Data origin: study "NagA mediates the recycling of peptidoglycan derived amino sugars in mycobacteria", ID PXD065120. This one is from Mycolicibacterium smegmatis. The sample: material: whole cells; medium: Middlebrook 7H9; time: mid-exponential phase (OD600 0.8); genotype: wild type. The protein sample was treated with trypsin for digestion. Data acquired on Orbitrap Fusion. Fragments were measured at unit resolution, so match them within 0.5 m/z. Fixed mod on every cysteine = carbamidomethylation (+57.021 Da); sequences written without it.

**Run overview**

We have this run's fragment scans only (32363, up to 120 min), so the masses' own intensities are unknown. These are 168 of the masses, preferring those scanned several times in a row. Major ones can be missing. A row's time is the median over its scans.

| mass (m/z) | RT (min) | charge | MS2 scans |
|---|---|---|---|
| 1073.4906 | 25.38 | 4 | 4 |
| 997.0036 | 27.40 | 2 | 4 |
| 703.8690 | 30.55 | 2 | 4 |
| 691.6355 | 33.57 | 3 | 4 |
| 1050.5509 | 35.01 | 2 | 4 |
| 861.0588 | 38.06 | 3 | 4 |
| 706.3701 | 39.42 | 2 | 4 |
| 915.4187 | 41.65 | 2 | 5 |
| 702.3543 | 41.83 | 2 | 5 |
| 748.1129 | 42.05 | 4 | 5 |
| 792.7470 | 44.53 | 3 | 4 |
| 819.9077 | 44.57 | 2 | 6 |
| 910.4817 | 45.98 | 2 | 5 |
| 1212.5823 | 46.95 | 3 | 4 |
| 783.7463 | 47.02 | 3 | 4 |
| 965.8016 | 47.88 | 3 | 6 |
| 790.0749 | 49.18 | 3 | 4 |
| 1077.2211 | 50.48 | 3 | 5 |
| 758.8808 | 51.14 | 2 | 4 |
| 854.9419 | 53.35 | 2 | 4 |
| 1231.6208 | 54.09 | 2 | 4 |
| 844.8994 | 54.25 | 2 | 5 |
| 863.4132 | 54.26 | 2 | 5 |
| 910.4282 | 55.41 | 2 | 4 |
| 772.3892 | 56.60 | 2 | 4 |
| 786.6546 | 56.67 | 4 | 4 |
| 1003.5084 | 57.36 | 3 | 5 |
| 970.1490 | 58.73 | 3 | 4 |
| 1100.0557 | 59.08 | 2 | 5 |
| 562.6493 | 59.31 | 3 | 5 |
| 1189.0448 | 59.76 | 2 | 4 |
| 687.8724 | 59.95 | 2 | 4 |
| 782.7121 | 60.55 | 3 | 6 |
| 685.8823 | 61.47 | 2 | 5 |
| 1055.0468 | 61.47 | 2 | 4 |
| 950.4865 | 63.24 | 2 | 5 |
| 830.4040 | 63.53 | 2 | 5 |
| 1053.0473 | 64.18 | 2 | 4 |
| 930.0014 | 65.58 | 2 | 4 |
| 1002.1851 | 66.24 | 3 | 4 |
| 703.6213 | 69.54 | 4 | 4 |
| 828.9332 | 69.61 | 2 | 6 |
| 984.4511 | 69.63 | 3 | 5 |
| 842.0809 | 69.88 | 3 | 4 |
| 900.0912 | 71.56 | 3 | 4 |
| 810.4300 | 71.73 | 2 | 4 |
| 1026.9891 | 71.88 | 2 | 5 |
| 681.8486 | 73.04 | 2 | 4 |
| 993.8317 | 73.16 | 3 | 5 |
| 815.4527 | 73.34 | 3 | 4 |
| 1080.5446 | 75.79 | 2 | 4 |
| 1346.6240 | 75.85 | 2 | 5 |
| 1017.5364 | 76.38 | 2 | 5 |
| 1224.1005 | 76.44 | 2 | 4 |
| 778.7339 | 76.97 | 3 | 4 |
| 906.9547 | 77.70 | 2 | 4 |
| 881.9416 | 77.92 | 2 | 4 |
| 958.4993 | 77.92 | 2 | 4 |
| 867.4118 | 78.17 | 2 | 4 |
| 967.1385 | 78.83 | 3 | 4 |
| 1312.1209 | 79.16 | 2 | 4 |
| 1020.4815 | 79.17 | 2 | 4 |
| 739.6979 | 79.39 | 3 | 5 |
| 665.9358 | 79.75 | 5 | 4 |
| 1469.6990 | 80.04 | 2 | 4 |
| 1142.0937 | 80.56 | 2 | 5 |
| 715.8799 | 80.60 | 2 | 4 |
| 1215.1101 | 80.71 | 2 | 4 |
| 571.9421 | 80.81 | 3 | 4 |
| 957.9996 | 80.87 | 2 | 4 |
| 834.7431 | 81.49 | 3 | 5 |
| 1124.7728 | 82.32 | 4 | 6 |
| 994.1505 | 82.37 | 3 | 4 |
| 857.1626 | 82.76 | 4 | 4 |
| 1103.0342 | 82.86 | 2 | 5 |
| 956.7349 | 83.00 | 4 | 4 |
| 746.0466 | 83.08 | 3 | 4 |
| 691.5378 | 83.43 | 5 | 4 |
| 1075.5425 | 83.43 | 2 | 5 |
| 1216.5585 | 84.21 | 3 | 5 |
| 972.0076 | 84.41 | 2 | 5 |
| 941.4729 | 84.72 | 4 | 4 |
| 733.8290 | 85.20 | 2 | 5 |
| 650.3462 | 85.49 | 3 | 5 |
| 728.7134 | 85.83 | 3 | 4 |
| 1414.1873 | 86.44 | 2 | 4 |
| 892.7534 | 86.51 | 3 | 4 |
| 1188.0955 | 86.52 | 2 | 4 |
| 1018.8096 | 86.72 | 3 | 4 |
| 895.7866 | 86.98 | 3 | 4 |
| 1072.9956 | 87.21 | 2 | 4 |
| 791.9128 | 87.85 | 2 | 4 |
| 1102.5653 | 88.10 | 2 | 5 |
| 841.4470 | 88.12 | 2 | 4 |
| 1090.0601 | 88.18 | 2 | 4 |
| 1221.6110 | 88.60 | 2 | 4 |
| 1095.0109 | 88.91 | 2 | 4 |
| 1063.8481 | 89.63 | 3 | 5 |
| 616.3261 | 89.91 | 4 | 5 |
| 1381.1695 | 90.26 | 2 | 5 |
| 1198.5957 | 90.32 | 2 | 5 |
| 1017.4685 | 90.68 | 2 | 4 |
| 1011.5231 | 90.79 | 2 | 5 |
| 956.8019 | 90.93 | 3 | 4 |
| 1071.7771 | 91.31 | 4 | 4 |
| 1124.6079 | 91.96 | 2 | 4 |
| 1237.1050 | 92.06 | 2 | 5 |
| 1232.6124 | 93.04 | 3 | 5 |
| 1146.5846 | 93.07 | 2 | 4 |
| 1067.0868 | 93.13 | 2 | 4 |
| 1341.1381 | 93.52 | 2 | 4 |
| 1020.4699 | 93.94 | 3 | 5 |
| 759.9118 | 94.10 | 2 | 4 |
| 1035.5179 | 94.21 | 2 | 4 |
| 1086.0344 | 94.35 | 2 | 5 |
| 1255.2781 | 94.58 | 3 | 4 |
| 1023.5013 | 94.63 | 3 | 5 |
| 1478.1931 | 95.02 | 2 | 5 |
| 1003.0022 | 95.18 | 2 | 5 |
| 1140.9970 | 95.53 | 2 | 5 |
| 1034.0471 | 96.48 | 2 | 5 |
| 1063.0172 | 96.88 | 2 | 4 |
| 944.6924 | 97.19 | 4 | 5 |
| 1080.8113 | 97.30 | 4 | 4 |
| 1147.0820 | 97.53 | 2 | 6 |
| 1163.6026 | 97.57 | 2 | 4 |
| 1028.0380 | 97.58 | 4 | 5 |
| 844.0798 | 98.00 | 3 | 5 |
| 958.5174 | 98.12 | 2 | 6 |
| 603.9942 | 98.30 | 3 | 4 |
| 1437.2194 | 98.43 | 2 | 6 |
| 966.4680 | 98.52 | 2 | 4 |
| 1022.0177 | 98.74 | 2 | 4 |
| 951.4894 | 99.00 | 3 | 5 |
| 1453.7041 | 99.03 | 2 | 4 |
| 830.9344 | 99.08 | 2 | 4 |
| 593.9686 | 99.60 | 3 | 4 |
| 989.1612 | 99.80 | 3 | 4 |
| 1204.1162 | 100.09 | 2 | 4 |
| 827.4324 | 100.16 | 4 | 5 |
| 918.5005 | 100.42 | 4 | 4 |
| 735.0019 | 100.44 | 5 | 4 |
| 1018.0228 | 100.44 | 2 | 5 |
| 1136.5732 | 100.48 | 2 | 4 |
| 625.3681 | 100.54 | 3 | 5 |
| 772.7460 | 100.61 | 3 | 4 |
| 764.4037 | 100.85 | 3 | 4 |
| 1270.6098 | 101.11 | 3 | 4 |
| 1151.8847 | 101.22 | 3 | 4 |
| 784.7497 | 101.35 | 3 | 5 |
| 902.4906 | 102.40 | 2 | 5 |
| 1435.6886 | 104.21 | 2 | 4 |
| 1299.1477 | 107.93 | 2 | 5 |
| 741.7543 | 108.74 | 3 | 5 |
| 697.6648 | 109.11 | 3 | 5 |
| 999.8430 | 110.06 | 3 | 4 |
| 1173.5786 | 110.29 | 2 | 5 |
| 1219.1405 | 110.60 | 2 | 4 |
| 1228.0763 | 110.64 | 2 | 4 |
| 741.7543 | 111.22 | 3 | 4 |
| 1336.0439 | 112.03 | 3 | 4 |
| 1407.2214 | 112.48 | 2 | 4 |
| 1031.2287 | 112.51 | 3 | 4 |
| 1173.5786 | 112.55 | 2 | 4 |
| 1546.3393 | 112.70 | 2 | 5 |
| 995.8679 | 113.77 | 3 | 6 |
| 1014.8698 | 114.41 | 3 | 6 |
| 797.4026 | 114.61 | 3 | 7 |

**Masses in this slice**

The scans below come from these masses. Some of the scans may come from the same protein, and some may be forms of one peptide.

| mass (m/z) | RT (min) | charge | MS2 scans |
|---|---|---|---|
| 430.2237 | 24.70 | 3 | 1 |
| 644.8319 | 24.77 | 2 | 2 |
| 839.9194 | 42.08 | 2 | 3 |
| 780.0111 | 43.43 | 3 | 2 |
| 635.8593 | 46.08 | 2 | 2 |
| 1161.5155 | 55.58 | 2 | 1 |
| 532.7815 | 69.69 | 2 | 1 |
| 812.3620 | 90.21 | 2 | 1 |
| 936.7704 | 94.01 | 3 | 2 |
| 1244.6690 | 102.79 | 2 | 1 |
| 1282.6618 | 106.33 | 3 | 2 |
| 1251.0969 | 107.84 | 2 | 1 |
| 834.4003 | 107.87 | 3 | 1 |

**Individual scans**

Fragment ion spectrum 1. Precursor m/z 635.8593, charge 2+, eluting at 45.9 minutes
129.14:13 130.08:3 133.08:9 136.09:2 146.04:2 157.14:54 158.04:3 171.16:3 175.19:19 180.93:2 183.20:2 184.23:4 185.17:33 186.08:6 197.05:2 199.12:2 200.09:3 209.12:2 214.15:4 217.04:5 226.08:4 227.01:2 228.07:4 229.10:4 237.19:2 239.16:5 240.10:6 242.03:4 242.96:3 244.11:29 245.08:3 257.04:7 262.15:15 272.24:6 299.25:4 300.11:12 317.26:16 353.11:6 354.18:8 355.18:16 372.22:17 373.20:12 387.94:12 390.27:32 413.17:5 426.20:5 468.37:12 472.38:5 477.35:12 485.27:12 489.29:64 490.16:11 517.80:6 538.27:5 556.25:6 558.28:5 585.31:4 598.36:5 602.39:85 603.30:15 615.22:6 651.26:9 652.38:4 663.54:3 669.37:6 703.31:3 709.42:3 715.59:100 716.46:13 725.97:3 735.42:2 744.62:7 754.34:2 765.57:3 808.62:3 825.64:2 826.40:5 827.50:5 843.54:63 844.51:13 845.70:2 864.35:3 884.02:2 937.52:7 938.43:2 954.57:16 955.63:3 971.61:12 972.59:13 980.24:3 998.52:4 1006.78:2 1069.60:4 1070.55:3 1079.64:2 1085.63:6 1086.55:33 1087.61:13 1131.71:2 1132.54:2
Identified fragments: 175.19: y1 +R | 262.15: y2 +S | 390.27: y3 +Q | 489.29: y4 +V | 602.39: y5 +I | 715.59: y6 +L | 843.54: y7 +Q | 971.61: y8 +Q | 1086.55: y9 +D | 185.17: b2 +AL | 300.11: b3 +D | 556.25: b5 +QQ | 669.37: b6 +L | 244.11: y2-H2O | 372.22: y3-H2O | 954.57: y8-NH3 | 477.35: y8-H2O++ | 1069.60: y9-NH3 | 538.27: b5-H2O | 1079.64: b10-NH3 | 272.24: a3 | 157.14: a2 or y1-H2O | 490.16: y4 isotope | 603.30: y5 isotope | 716.46: y6 isotope | 844.51: y7 isotope | 955.63: y8-NH3 isotope | 1087.61: y9 isotope
Possible peptides: {"ALDQQLIVQSR": 0.99}
From: Ferredoxin-dependent glutamate synthase 1 (MSMEG_6459, A0R684)

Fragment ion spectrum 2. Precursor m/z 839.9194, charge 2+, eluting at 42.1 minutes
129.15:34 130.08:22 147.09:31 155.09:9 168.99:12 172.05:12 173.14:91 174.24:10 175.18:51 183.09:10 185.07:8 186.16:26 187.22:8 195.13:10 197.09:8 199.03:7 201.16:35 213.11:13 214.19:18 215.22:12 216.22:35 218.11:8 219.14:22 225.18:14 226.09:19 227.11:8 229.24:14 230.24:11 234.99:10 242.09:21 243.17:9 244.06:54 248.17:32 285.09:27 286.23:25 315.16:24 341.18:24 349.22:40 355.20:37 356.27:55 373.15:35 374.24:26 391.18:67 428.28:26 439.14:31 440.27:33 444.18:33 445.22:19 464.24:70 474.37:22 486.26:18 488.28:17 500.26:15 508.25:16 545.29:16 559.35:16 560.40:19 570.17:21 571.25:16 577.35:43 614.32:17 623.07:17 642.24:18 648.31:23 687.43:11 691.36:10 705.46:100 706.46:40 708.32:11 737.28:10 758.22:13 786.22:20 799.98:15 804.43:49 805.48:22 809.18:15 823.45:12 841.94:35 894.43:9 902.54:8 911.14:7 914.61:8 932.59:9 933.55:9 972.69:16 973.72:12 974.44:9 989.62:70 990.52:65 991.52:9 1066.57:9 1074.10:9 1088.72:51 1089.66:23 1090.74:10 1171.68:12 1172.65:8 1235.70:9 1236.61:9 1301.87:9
Identified fragments: 147.09: y1 +K | 248.17: y2 +T | 349.22: y3 +T | 464.24: y4 +D | 577.35: y5 +L | 648.31: y6 +A | 705.46: y7 +G | 804.43: y8 +V | 932.59: y9 +Q | 989.62: y10 +G | 1088.72: y11 +V | 1235.70: y12 +M[Oxidation] | 201.16: b2 +TV | 315.16: b3 +N | 444.18: b4 +E | 974.44: b9 | 129.15: y1-H2O | 559.35: y5-H2O | 687.43: y7-H2O | 914.61: y9-H2O | 183.09: b2-H2O | 173.14: a2 | 706.46: y7 isotope | 805.48: y8 isotope | 1089.66: y11 isotope
Possible peptides: {"TVNEM[Oxidation]VGQVGALDTTK": 0.99}
From: Ferredoxin-dependent glutamate synthase 1 (MSMEG_6459, A0R684)

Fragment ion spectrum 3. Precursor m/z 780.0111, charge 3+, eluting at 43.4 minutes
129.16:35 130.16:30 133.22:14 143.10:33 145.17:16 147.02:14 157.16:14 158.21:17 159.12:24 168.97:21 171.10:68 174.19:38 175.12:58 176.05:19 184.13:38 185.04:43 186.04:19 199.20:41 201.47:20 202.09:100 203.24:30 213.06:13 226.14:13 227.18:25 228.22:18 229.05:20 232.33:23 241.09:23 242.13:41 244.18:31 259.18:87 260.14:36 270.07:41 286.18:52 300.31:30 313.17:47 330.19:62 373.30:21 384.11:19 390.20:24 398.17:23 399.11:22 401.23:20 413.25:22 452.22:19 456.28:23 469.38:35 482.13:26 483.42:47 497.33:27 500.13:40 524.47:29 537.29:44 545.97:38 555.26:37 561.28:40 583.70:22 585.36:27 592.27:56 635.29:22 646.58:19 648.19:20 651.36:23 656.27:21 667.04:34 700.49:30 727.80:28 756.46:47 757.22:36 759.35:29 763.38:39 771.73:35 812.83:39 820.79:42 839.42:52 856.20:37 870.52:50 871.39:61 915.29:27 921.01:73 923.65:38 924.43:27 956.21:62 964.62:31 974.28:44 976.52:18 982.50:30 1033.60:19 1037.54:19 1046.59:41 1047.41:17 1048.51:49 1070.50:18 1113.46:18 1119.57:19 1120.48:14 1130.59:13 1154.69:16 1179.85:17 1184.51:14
Identified fragments: 175.12: y1 +R | 145.17: y3++ +GG | 390.20: y4 +T | 537.29: y5 +M[Oxidation] | 700.49: y6 +Y | 1046.59: y9 +GCE | 727.80: y13++ | 756.46: y14++ +G | 820.79: y15++ +E | 870.52: y16++ +V | 202.09: b2 +NS | 259.18: b3 +G | 330.19: b4 +A | 157.16: y1-H2O | 184.13: b2-H2O | 241.09: b3-H2O | 483.42: b11-H2O++ | 174.19: a2 | 401.23: a5 | 1047.41: y9 isotope
Possible peptides: {"NSGAVAVVEGVGDHGCEYM[Oxidation]TGGR": 0.98}
From: Ferredoxin-dependent glutamate synthase 1 (MSMEG_6459, A0R684)

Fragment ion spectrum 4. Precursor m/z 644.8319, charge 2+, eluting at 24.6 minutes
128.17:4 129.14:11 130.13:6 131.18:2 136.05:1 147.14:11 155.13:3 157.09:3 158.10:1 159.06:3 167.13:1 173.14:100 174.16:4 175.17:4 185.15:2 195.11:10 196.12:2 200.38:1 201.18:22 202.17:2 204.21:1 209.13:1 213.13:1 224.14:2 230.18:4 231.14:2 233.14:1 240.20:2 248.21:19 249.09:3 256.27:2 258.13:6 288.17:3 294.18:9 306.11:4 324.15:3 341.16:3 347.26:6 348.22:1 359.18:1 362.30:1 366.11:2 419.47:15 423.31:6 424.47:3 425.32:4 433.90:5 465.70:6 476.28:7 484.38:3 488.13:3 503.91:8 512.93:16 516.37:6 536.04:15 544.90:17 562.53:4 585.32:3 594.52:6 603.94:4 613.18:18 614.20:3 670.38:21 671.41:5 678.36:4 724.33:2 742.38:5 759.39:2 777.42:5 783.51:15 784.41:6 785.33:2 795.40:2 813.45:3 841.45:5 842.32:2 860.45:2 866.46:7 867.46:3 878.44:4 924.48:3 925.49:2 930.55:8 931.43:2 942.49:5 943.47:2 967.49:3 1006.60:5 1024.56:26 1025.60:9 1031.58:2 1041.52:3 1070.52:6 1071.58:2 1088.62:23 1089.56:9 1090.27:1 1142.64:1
Identified fragments: 147.14: y1 +K | 248.21: y2 +T | 347.26: y3 +V | 476.28: y4 +E | 670.38: y6 +GH | 783.51: y7 +L | 930.55: y8 +M[Oxidation] | 1031.58: y9 +T | 516.37: y9++ | 1088.62: y10 +G | 544.90: y10++ | 201.18: b2 +TV | 258.13: b3 +G | 813.45: b8 | 942.49: b9 +E | 1041.52: b10 +V | 1142.64: b11 +T | 129.14: y1-H2O | 1070.52: y10-H2O | 536.04: y10-H2O++ | 341.16: b4-H2O | 924.48: b9-H2O | 1024.56: b10-NH3 | 173.14: a2 | 671.41: y6 isotope | 784.41: y7 isotope | 925.49: b9-H2O isotope | 931.43: y8 isotope | 943.47: b9 isotope | 1025.60: b10-NH3 isotope | 1089.56: y10 isotope
Possible peptides: {"TVGTM[Oxidation]LGHEVTK": 0.99}
From: Ferredoxin-dependent glutamate synthase 1 (MSMEG_6459, A0R684)

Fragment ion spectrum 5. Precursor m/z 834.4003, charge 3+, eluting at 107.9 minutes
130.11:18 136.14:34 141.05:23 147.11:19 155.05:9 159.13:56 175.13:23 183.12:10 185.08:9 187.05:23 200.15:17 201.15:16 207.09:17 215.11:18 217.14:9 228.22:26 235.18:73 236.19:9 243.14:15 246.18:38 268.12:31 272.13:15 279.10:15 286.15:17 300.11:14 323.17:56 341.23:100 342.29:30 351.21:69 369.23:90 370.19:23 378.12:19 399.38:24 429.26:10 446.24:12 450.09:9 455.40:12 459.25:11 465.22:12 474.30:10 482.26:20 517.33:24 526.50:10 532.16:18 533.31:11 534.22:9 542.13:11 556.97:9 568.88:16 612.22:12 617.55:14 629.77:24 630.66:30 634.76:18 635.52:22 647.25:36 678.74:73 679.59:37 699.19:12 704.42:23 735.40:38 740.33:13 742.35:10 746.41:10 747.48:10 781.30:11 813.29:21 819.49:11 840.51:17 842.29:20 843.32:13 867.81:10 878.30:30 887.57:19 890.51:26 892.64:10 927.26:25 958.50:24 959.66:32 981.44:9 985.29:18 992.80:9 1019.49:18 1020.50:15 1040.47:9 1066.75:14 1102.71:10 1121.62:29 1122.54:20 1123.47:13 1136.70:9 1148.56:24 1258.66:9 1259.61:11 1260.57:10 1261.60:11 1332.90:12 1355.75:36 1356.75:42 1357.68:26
Identified fragments: 175.13: y1 +R | 474.30: y3 +WL | 704.42: y5 +TE | 819.49: y6 +D | 890.51: y7 +A | 1019.49: y8 +E | 1148.56: y9 +E | 1261.60: y10 +L | 228.22: b2 +NL | 159.13: immonium W | 1020.50: y8 isotope
Possible peptides: {"NLNPEMVEIEALEEADTEWLR": 0.90}
From: Ferredoxin-dependent glutamate synthase 1 (MSMEG_6459, A0R684)

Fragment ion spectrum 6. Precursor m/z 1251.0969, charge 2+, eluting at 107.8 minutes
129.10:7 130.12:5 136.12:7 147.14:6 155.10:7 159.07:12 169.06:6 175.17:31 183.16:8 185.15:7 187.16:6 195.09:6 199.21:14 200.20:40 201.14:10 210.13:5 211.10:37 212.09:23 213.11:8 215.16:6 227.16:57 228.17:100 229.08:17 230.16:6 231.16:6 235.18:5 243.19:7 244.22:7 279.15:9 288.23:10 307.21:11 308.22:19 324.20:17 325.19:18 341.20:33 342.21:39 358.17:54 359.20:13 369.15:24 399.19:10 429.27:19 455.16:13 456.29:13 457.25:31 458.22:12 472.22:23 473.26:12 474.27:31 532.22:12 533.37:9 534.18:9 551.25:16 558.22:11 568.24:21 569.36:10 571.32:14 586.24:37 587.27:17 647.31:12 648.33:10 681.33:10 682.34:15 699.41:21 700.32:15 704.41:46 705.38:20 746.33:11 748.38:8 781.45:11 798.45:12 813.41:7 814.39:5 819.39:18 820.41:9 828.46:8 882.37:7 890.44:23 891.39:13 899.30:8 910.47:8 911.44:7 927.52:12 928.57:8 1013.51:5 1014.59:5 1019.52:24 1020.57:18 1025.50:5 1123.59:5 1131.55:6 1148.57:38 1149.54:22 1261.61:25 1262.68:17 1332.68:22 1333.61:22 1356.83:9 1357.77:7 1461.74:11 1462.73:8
Same neutral mass as scan 5, at another charge and at about the same time. Recurring here: scan 5's y1, y3, y5, y6, y7, y8, y9 and y10.
Identified fragments: 175.17: y1 +R | 288.23: y2 +L | 474.27: y3 +W | 704.41: y5 +TE | 819.39: y6 +D | 890.44: y7 +A | 1019.52: y8 +E | 1148.57: y9 +E | 1261.61: y10 +L | 1332.68: y11 +A | 1461.74: y12 +E | 228.17: b2 +NL | 342.21: b3 +N | 568.24: b5 +PE | 699.41: b6 +M | 798.45: b7 +V | 927.52: b8 +E | 456.29: y3-H2O | 457.25: y3-NH3 | 1131.55: y9-NH3 | 210.13: b2-H2O | 211.10: b2-NH3 | 324.20: b3-H2O | 325.19: b3-NH3 | 551.25: b5-NH3 | 681.33: b6-H2O | 682.34: b6-NH3 | 781.45: b7-NH3 | 910.47: b8-NH3 | 200.20: a2 | 159.07: immonium W | 458.22: y3-NH3 isotope | 569.36: b5 isotope | 705.38: y5 isotope | 820.41: y6 isotope | 891.39: y7 isotope | 928.57: b8 isotope | 1020.57: y8 isotope | 1149.54: y9 isotope | 1262.68: y10 isotope | 1333.61: y11 isotope | 1462.73: y12 isotope
Possible peptides: {"NLNPEMVEIEALEEADTEWLR": 0.99}
From: Ferredoxin-dependent glutamate synthase 1 (MSMEG_6459, A0R684)

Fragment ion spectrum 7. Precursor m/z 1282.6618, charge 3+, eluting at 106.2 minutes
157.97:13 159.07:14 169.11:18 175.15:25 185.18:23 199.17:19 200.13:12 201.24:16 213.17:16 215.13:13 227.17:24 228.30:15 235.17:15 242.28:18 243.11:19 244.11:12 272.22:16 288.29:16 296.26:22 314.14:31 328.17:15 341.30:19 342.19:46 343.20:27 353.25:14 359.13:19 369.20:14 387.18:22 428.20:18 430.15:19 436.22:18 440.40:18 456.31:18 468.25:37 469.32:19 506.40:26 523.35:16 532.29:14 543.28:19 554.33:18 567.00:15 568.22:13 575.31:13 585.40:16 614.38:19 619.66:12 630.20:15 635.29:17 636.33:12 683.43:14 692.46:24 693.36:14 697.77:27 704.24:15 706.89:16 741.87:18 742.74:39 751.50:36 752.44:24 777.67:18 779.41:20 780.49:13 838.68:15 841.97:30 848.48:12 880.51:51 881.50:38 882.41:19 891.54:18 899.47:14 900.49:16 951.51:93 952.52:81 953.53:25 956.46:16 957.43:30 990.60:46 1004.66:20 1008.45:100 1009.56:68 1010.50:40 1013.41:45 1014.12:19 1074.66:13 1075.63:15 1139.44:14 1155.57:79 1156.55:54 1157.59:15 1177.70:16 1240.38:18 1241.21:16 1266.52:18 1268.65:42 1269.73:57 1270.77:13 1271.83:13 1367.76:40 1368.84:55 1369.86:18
Identified fragments: 175.15: y1 +R | 288.29: y2 +L | 506.40: y4 +AF | 635.29: y5 +E | 692.46: y6 +G | 779.41: y7 +S | 1008.45: y10 +GAT | 1155.57: y11 +F | 1268.65: y12 +L | 1367.76: y13 +V | 213.17: b2 +IV | 468.25: b4 +VR | 751.50: b7 +PAD | 1177.70: b11 | 741.87: b14++ +SFA | 777.67: b15++ +A | 841.97: b16++ +E | 899.47: b17++ +D | 956.46: b18++ +N | 1013.41: b19++ +I | 1240.38: b24++ | 185.18: a2 | 440.40: a4 | 880.51: y8 or b8 | 951.51: y9 or b9 | 1009.56: y10 isotope | 1156.55: y11 isotope
Possible peptides: {"IVVRPADEAPESFAAEDNIIAGNVVLFGATSGEAFLR": 0.99}
From: Ferredoxin-dependent glutamate synthase 1 (MSMEG_6459, A0R684)

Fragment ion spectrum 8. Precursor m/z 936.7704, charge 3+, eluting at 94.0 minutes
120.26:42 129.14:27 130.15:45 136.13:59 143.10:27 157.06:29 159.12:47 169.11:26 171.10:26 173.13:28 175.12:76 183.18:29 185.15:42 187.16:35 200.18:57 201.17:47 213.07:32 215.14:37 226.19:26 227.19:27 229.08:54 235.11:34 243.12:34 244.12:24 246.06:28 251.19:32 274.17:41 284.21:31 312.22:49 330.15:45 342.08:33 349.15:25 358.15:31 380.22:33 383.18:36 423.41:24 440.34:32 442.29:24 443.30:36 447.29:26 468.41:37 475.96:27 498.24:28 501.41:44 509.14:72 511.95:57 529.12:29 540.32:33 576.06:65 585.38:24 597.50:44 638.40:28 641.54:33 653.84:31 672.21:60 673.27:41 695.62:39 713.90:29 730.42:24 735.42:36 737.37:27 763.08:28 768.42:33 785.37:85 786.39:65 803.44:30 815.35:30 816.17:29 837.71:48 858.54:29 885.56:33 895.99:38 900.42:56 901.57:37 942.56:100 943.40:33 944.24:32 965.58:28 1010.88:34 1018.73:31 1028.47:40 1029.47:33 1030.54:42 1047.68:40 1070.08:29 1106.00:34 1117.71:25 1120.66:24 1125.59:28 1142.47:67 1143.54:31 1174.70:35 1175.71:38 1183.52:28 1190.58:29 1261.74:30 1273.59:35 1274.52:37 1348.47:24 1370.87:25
Identified fragments: 175.12: y1 +R | 349.15: y3 +SS | 509.14: y4 +C | 672.21: y5 +Y | 785.37: y6 +L | 900.42: y7 +D | 1028.47: y8 +Q | 1142.47: y9 +N | 1273.59: y10 +M | 895.99: y15++ | 1183.52: y20++ | 1348.47: y23++ +DLT | 229.08: b2 +LD | 443.30: b4 +LT | 540.32: b5 +P | 768.42: b14++ | 1274.52: b22++ | 157.06: y1-H2O | 737.37: y12-H2O++ | 120.26: immonium F | 136.13: immonium Y | 901.57: y7 isotope | 1029.47: y8 isotope | 1143.54: y9 isotope
Possible peptides: {"LDLTPVLHEPDSAFMNQDLYCSSR": 0.99}
From: Ferredoxin-dependent glutamate synthase 1 (MSMEG_6459, A0R684)

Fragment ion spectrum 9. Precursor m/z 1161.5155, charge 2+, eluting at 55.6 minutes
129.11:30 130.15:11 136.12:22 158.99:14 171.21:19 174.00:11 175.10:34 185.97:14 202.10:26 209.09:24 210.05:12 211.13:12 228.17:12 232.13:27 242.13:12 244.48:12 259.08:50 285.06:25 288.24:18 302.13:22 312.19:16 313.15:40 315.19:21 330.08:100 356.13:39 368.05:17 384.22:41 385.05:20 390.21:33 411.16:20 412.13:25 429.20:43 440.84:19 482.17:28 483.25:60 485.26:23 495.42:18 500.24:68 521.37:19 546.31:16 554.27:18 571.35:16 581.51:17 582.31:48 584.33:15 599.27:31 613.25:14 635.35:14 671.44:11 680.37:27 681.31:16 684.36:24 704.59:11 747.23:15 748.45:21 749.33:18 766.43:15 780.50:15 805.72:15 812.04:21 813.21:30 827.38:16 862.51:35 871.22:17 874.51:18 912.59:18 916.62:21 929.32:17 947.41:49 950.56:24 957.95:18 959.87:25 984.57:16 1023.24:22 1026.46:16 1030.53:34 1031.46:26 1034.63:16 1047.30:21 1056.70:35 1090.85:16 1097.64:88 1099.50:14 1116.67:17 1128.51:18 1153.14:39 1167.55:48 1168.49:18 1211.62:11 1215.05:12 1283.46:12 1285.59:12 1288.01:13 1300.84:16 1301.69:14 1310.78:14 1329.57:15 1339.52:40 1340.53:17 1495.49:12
Compared with scan 3, this peptide measures about 16.00 Da lighter. The peaks in common include scan 3's b2, b3, b4, y1 and y4. Shifted by that mass, divided by the ion's charge: that scan's y5 to 521.37, y6 to 684.36, y9 to 1030.53, y14++ to 748.45, y16++ to 862.51.
Identified fragments: 175.10: y1 +R | 232.13: y2 +G | 390.21: y4 +TG | 521.37: y5 +M | 684.36: y6 +Y | 1030.53: y9 +GCE | 1167.55: y10 +H | 1339.52: y12 +GD | 1495.49: y14 +GV | 748.45: y14++ | 862.51: y16++ +VE | 947.41: y18++ +AV | 202.10: b2 +NS | 259.08: b3 +G | 330.08: b4 +A | 429.20: b5 +V | 500.24: b6 +A | 599.27: b7 +V | 827.38: b9 +VE | 242.13: b3-NH3 | 312.19: b4-H2O | 313.15: b4-NH3 | 411.16: b5-H2O | 412.13: b5-NH3 | 482.17: b6-H2O | 483.25: b6-NH3 | 582.31: b7-NH3 | 680.37: b8-H2O | 174.00: a2 | 302.13: a4 | 571.35: a7 | 813.21: y7 or y15++ | 136.12: immonium Y | 1031.46: y9 isotope | 1168.49: y10 isotope | 1340.53: y12 isotope
Possible peptides: {"NSGAVAVVEGVGDHGCEYMTGGR": 0.99}
From: Ferredoxin-dependent glutamate synthase 1 (MSMEG_6459, A0R684)

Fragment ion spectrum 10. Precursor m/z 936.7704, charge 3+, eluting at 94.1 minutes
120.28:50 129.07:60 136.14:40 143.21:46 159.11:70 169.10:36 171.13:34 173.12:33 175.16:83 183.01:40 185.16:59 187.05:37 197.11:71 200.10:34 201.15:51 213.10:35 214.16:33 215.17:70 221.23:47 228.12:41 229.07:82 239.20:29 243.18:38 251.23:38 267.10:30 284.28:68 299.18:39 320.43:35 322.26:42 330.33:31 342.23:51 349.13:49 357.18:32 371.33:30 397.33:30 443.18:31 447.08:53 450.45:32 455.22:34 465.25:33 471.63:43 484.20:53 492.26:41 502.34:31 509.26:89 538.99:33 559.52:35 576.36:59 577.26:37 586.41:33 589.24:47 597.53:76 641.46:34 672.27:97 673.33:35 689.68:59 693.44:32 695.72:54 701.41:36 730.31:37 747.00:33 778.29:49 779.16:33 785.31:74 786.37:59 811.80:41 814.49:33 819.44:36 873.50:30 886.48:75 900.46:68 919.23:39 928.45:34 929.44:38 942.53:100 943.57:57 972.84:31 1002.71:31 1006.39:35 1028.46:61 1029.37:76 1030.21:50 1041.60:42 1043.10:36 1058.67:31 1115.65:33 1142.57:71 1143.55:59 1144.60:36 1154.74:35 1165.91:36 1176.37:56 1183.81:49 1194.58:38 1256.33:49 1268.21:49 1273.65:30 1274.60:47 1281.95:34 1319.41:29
Same precursor as scan 8 and at about the same time. Recurring here: scan 8's y4, y5, y6, y7, y8, y9, y10 and y20++.
Identified fragments: 175.16: y1 +R | 349.13: y3 +SS | 509.26: y4 +C | 672.27: y5 +Y | 785.31: y6 +L | 900.46: y7 +D | 1028.46: y8 +Q | 1142.57: y9 +N | 1273.65: y10 +M | 1183.81: y20++ | 229.07: b2 +LD | 342.23: b3 +L | 1115.65: b10 | 201.15: a2 | 136.14: immonium Y | 673.33: y5 isotope | 1143.55: y9 isotope
Possible peptides: {"LDLTPVLHEPDSAFMNQDLYCSSR": 0.99}
From: Ferredoxin-dependent glutamate synthase 1 (MSMEG_6459, A0R684)

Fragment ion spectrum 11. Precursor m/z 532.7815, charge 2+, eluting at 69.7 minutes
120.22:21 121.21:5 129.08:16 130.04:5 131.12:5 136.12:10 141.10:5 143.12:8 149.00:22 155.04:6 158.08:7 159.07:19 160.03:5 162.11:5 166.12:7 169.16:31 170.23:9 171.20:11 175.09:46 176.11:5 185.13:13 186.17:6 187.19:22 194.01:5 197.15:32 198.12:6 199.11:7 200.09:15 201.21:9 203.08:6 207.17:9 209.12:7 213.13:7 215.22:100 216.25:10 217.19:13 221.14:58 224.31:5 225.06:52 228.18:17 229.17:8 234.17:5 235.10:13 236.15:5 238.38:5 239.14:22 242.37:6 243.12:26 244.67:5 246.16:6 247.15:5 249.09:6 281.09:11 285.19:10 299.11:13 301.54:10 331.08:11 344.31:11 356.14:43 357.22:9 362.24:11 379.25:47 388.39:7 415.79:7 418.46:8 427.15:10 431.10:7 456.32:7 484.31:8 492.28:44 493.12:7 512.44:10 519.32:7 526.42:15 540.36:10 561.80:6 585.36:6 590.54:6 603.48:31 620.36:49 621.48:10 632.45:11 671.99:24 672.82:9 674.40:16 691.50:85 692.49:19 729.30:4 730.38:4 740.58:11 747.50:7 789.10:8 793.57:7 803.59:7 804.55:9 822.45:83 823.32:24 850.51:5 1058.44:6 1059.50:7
Identified fragments: 175.09: y1 +R | 379.25: y3 +GF | 492.28: y4 +L | 620.36: y5 +Q | 691.50: y6 +A | 822.45: y7 +M | 243.12: b2 +EL | 158.08: y1-NH3 | 362.24: y3-NH3 | 674.40: y6-NH3 | 225.06: b2-H2O | 356.14: b3-H2O | 427.15: b4-H2O | 215.22: a2 | 120.22: immonium F | 357.22: b3-H2O isotope | 493.12: y4 isotope | 621.48: y5 isotope | 692.49: y6 isotope | 823.32: y7 isotope
Possible peptides: {"ELMAQLGFR": 0.99}
From: Ferredoxin-dependent glutamate synthase 1 (MSMEG_6459, A0R684)

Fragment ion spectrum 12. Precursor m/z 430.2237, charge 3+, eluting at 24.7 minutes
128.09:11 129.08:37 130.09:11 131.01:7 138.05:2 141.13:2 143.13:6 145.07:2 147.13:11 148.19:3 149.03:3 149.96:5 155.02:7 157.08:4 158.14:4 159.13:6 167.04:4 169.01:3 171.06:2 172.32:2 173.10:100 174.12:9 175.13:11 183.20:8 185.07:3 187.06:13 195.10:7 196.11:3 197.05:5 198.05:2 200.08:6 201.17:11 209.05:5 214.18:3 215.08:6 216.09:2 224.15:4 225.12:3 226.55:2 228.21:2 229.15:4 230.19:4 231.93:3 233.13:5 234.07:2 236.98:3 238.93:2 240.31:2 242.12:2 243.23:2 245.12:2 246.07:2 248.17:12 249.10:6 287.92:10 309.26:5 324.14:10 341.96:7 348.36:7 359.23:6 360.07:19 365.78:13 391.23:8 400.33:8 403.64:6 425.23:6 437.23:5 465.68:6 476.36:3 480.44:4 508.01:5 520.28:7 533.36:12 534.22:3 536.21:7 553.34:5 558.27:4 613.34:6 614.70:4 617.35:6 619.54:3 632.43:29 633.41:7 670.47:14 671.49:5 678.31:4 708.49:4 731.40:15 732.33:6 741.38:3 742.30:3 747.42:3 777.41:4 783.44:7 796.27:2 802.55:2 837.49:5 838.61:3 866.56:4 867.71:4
The same neutral mass as scan 4, in a different charge state and at about the same time. Recurring here: scan 4's b2, y1, y2, y4, y6 and y7.
Identified fragments: 147.13: y1 +K | 248.17: y2 +T | 476.36: y4 +EV | 613.34: y5 +H | 670.47: y6 +G | 783.44: y7 +L | 201.17: b2 +TV | 359.23: b4 +GT | 129.08: y1-H2O | 183.20: b2-H2O | 173.10: a2 | 671.49: y6 isotope
Possible peptides: {"TVGTM[Oxidation]LGHEVTK": 0.99}
From: Ferredoxin-dependent glutamate synthase 1 (MSMEG_6459, A0R684)

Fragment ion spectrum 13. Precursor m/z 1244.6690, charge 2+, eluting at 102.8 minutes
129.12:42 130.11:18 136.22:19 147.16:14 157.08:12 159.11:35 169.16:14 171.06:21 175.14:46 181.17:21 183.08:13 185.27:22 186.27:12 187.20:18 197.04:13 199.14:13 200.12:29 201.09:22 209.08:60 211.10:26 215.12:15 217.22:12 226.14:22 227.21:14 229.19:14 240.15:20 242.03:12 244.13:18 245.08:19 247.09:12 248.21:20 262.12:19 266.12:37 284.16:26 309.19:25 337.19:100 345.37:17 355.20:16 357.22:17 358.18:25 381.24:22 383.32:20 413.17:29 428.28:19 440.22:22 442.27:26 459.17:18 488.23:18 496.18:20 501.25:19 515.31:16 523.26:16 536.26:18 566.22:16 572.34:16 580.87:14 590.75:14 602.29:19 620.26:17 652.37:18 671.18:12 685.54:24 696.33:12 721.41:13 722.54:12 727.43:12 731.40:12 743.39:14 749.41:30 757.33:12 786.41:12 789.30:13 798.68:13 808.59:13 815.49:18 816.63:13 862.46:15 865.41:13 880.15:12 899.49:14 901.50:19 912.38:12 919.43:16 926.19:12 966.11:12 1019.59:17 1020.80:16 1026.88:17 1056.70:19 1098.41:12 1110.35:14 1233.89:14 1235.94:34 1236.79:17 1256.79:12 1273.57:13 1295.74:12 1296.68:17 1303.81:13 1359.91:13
Identified fragments: 175.14: y1 +R | 345.37: y3 +GL | 459.17: y4 +N | 572.34: y5 +L | 685.54: y6 +L | 798.68: y7 +L | 899.49: y8 +T | 1256.79: y11 +TQQ | 209.08: b2 +HA | 266.12: b3 +G | 337.19: b4 +A | 620.26: b6 +PW | 749.41: b7 +E | 862.46: b8 +L | 919.43: b9 +G | 157.08: y1-H2O | 442.27: y4-NH3 | 248.21: b3-H2O | 602.29: b6-H2O | 901.50: b9-H2O | 181.17: a2 | 309.19: a4 | 721.41: a7 | 731.40: b7-H2O or b14++ | 1235.94: prec-H2O++ | 159.11: immonium W
Possible peptides: {"HAGAPWELGLAETQQTLLLNGLR": 0.99}
From: Ferredoxin-dependent glutamate synthase 1 (MSMEG_6459, A0R684)

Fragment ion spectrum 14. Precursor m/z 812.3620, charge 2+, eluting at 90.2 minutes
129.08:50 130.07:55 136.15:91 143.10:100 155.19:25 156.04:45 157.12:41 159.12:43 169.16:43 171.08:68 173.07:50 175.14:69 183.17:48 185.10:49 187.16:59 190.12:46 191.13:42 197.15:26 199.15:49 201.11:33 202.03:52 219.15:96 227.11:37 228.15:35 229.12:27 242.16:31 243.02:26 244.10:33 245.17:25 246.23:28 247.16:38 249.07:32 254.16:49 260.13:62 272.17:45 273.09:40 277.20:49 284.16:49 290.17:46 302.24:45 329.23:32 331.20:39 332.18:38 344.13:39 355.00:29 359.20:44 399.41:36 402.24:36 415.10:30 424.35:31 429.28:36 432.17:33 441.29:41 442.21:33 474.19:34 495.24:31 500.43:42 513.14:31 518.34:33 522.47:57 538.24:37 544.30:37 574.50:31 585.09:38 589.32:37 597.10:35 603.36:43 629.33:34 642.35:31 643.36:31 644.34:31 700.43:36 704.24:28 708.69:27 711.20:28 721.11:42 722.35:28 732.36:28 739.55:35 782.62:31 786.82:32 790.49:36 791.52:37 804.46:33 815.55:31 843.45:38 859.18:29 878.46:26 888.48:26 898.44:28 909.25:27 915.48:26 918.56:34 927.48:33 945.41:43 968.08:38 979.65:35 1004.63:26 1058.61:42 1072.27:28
Identified fragments: 190.12: y2 +NG | 277.20: y3 +S | 171.08: b2 +GL | 272.17: b3 +T | 329.23: b4 +G | 644.34: b7 +SDI | 945.41: b10 +DDA | 1058.61: b11 +I | 732.36: y8-H2O | 143.10: a2 | 244.10: a3
Possible peptides: {"GLTGSDIDDAIM[Oxidation]AASNG": 0.99}
From: Ferredoxin-dependent glutamate synthase 1 (MSMEG_6459, A0R684)

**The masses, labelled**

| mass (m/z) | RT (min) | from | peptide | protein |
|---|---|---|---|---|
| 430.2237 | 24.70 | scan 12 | TVGTM[Oxidation]LGHEVTK | Ferredoxin-dependent glutamate synthase 1 (A0R684) |
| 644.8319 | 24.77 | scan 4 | TVGTM[Oxidation]LGHEVTK | Ferredoxin-dependent glutamate synthase 1 (A0R684) |
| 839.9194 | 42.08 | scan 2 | TVNEM[Oxidation]VGQVGALDTTK | Ferredoxin-dependent glutamate synthase 1 (A0R684) |
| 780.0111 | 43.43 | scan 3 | NSGAVAVVEGVGDHGCEYM[Oxidation]TGGR | Ferredoxin-dependent glutamate synthase 1 (A0R684) |
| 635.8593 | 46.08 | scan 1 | ALDQQLIVQSR | Ferredoxin-dependent glutamate synthase 1 (A0R684) |
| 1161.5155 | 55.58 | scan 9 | NSGAVAVVEGVGDHGCEYMTGGR | Ferredoxin-dependent glutamate synthase 1 (A0R684) |
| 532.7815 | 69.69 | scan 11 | ELMAQLGFR | Ferredoxin-dependent glutamate synthase 1 (A0R684) |
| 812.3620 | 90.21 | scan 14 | GLTGSDIDDAIM[Oxidation]AASNG | Ferredoxin-dependent glutamate synthase 1 (A0R684) |
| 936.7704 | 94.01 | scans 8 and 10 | LDLTPVLHEPDSAFMNQDLYCSSR | Ferredoxin-dependent glutamate synthase 1 (A0R684) |
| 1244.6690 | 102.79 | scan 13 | HAGAPWELGLAETQQTLLLNGLR | Ferredoxin-dependent glutamate synthase 1 (A0R684) |
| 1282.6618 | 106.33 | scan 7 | IVVRPADEAPESFAAEDNIIAGNVVLFGATSGEAFLR | Ferredoxin-dependent glutamate synthase 1 (A0R684) |
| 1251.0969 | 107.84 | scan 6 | NLNPEMVEIEALEEADTEWLR | Ferredoxin-dependent glutamate synthase 1 (A0R684) |
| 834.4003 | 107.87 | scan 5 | NLNPEMVEIEALEEADTEWLR | Ferredoxin-dependent glutamate synthase 1 (A0R684) |

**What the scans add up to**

- Scans 1, 2, 3, 4, 5, 6, 7, 8, 9, 10, 11, 12, 13 and 14: 10 peptides of Ferredoxin-dependent glutamate synthase 1 (MSMEG_6459, A0R684). These scans cover residues 1086-1108, 1194-1218, 1228-1251, 1259-1269, 1290-1301, 1354-1390, 1401-1423, 1455-1475 and 1526-1542 of its 1542 residues.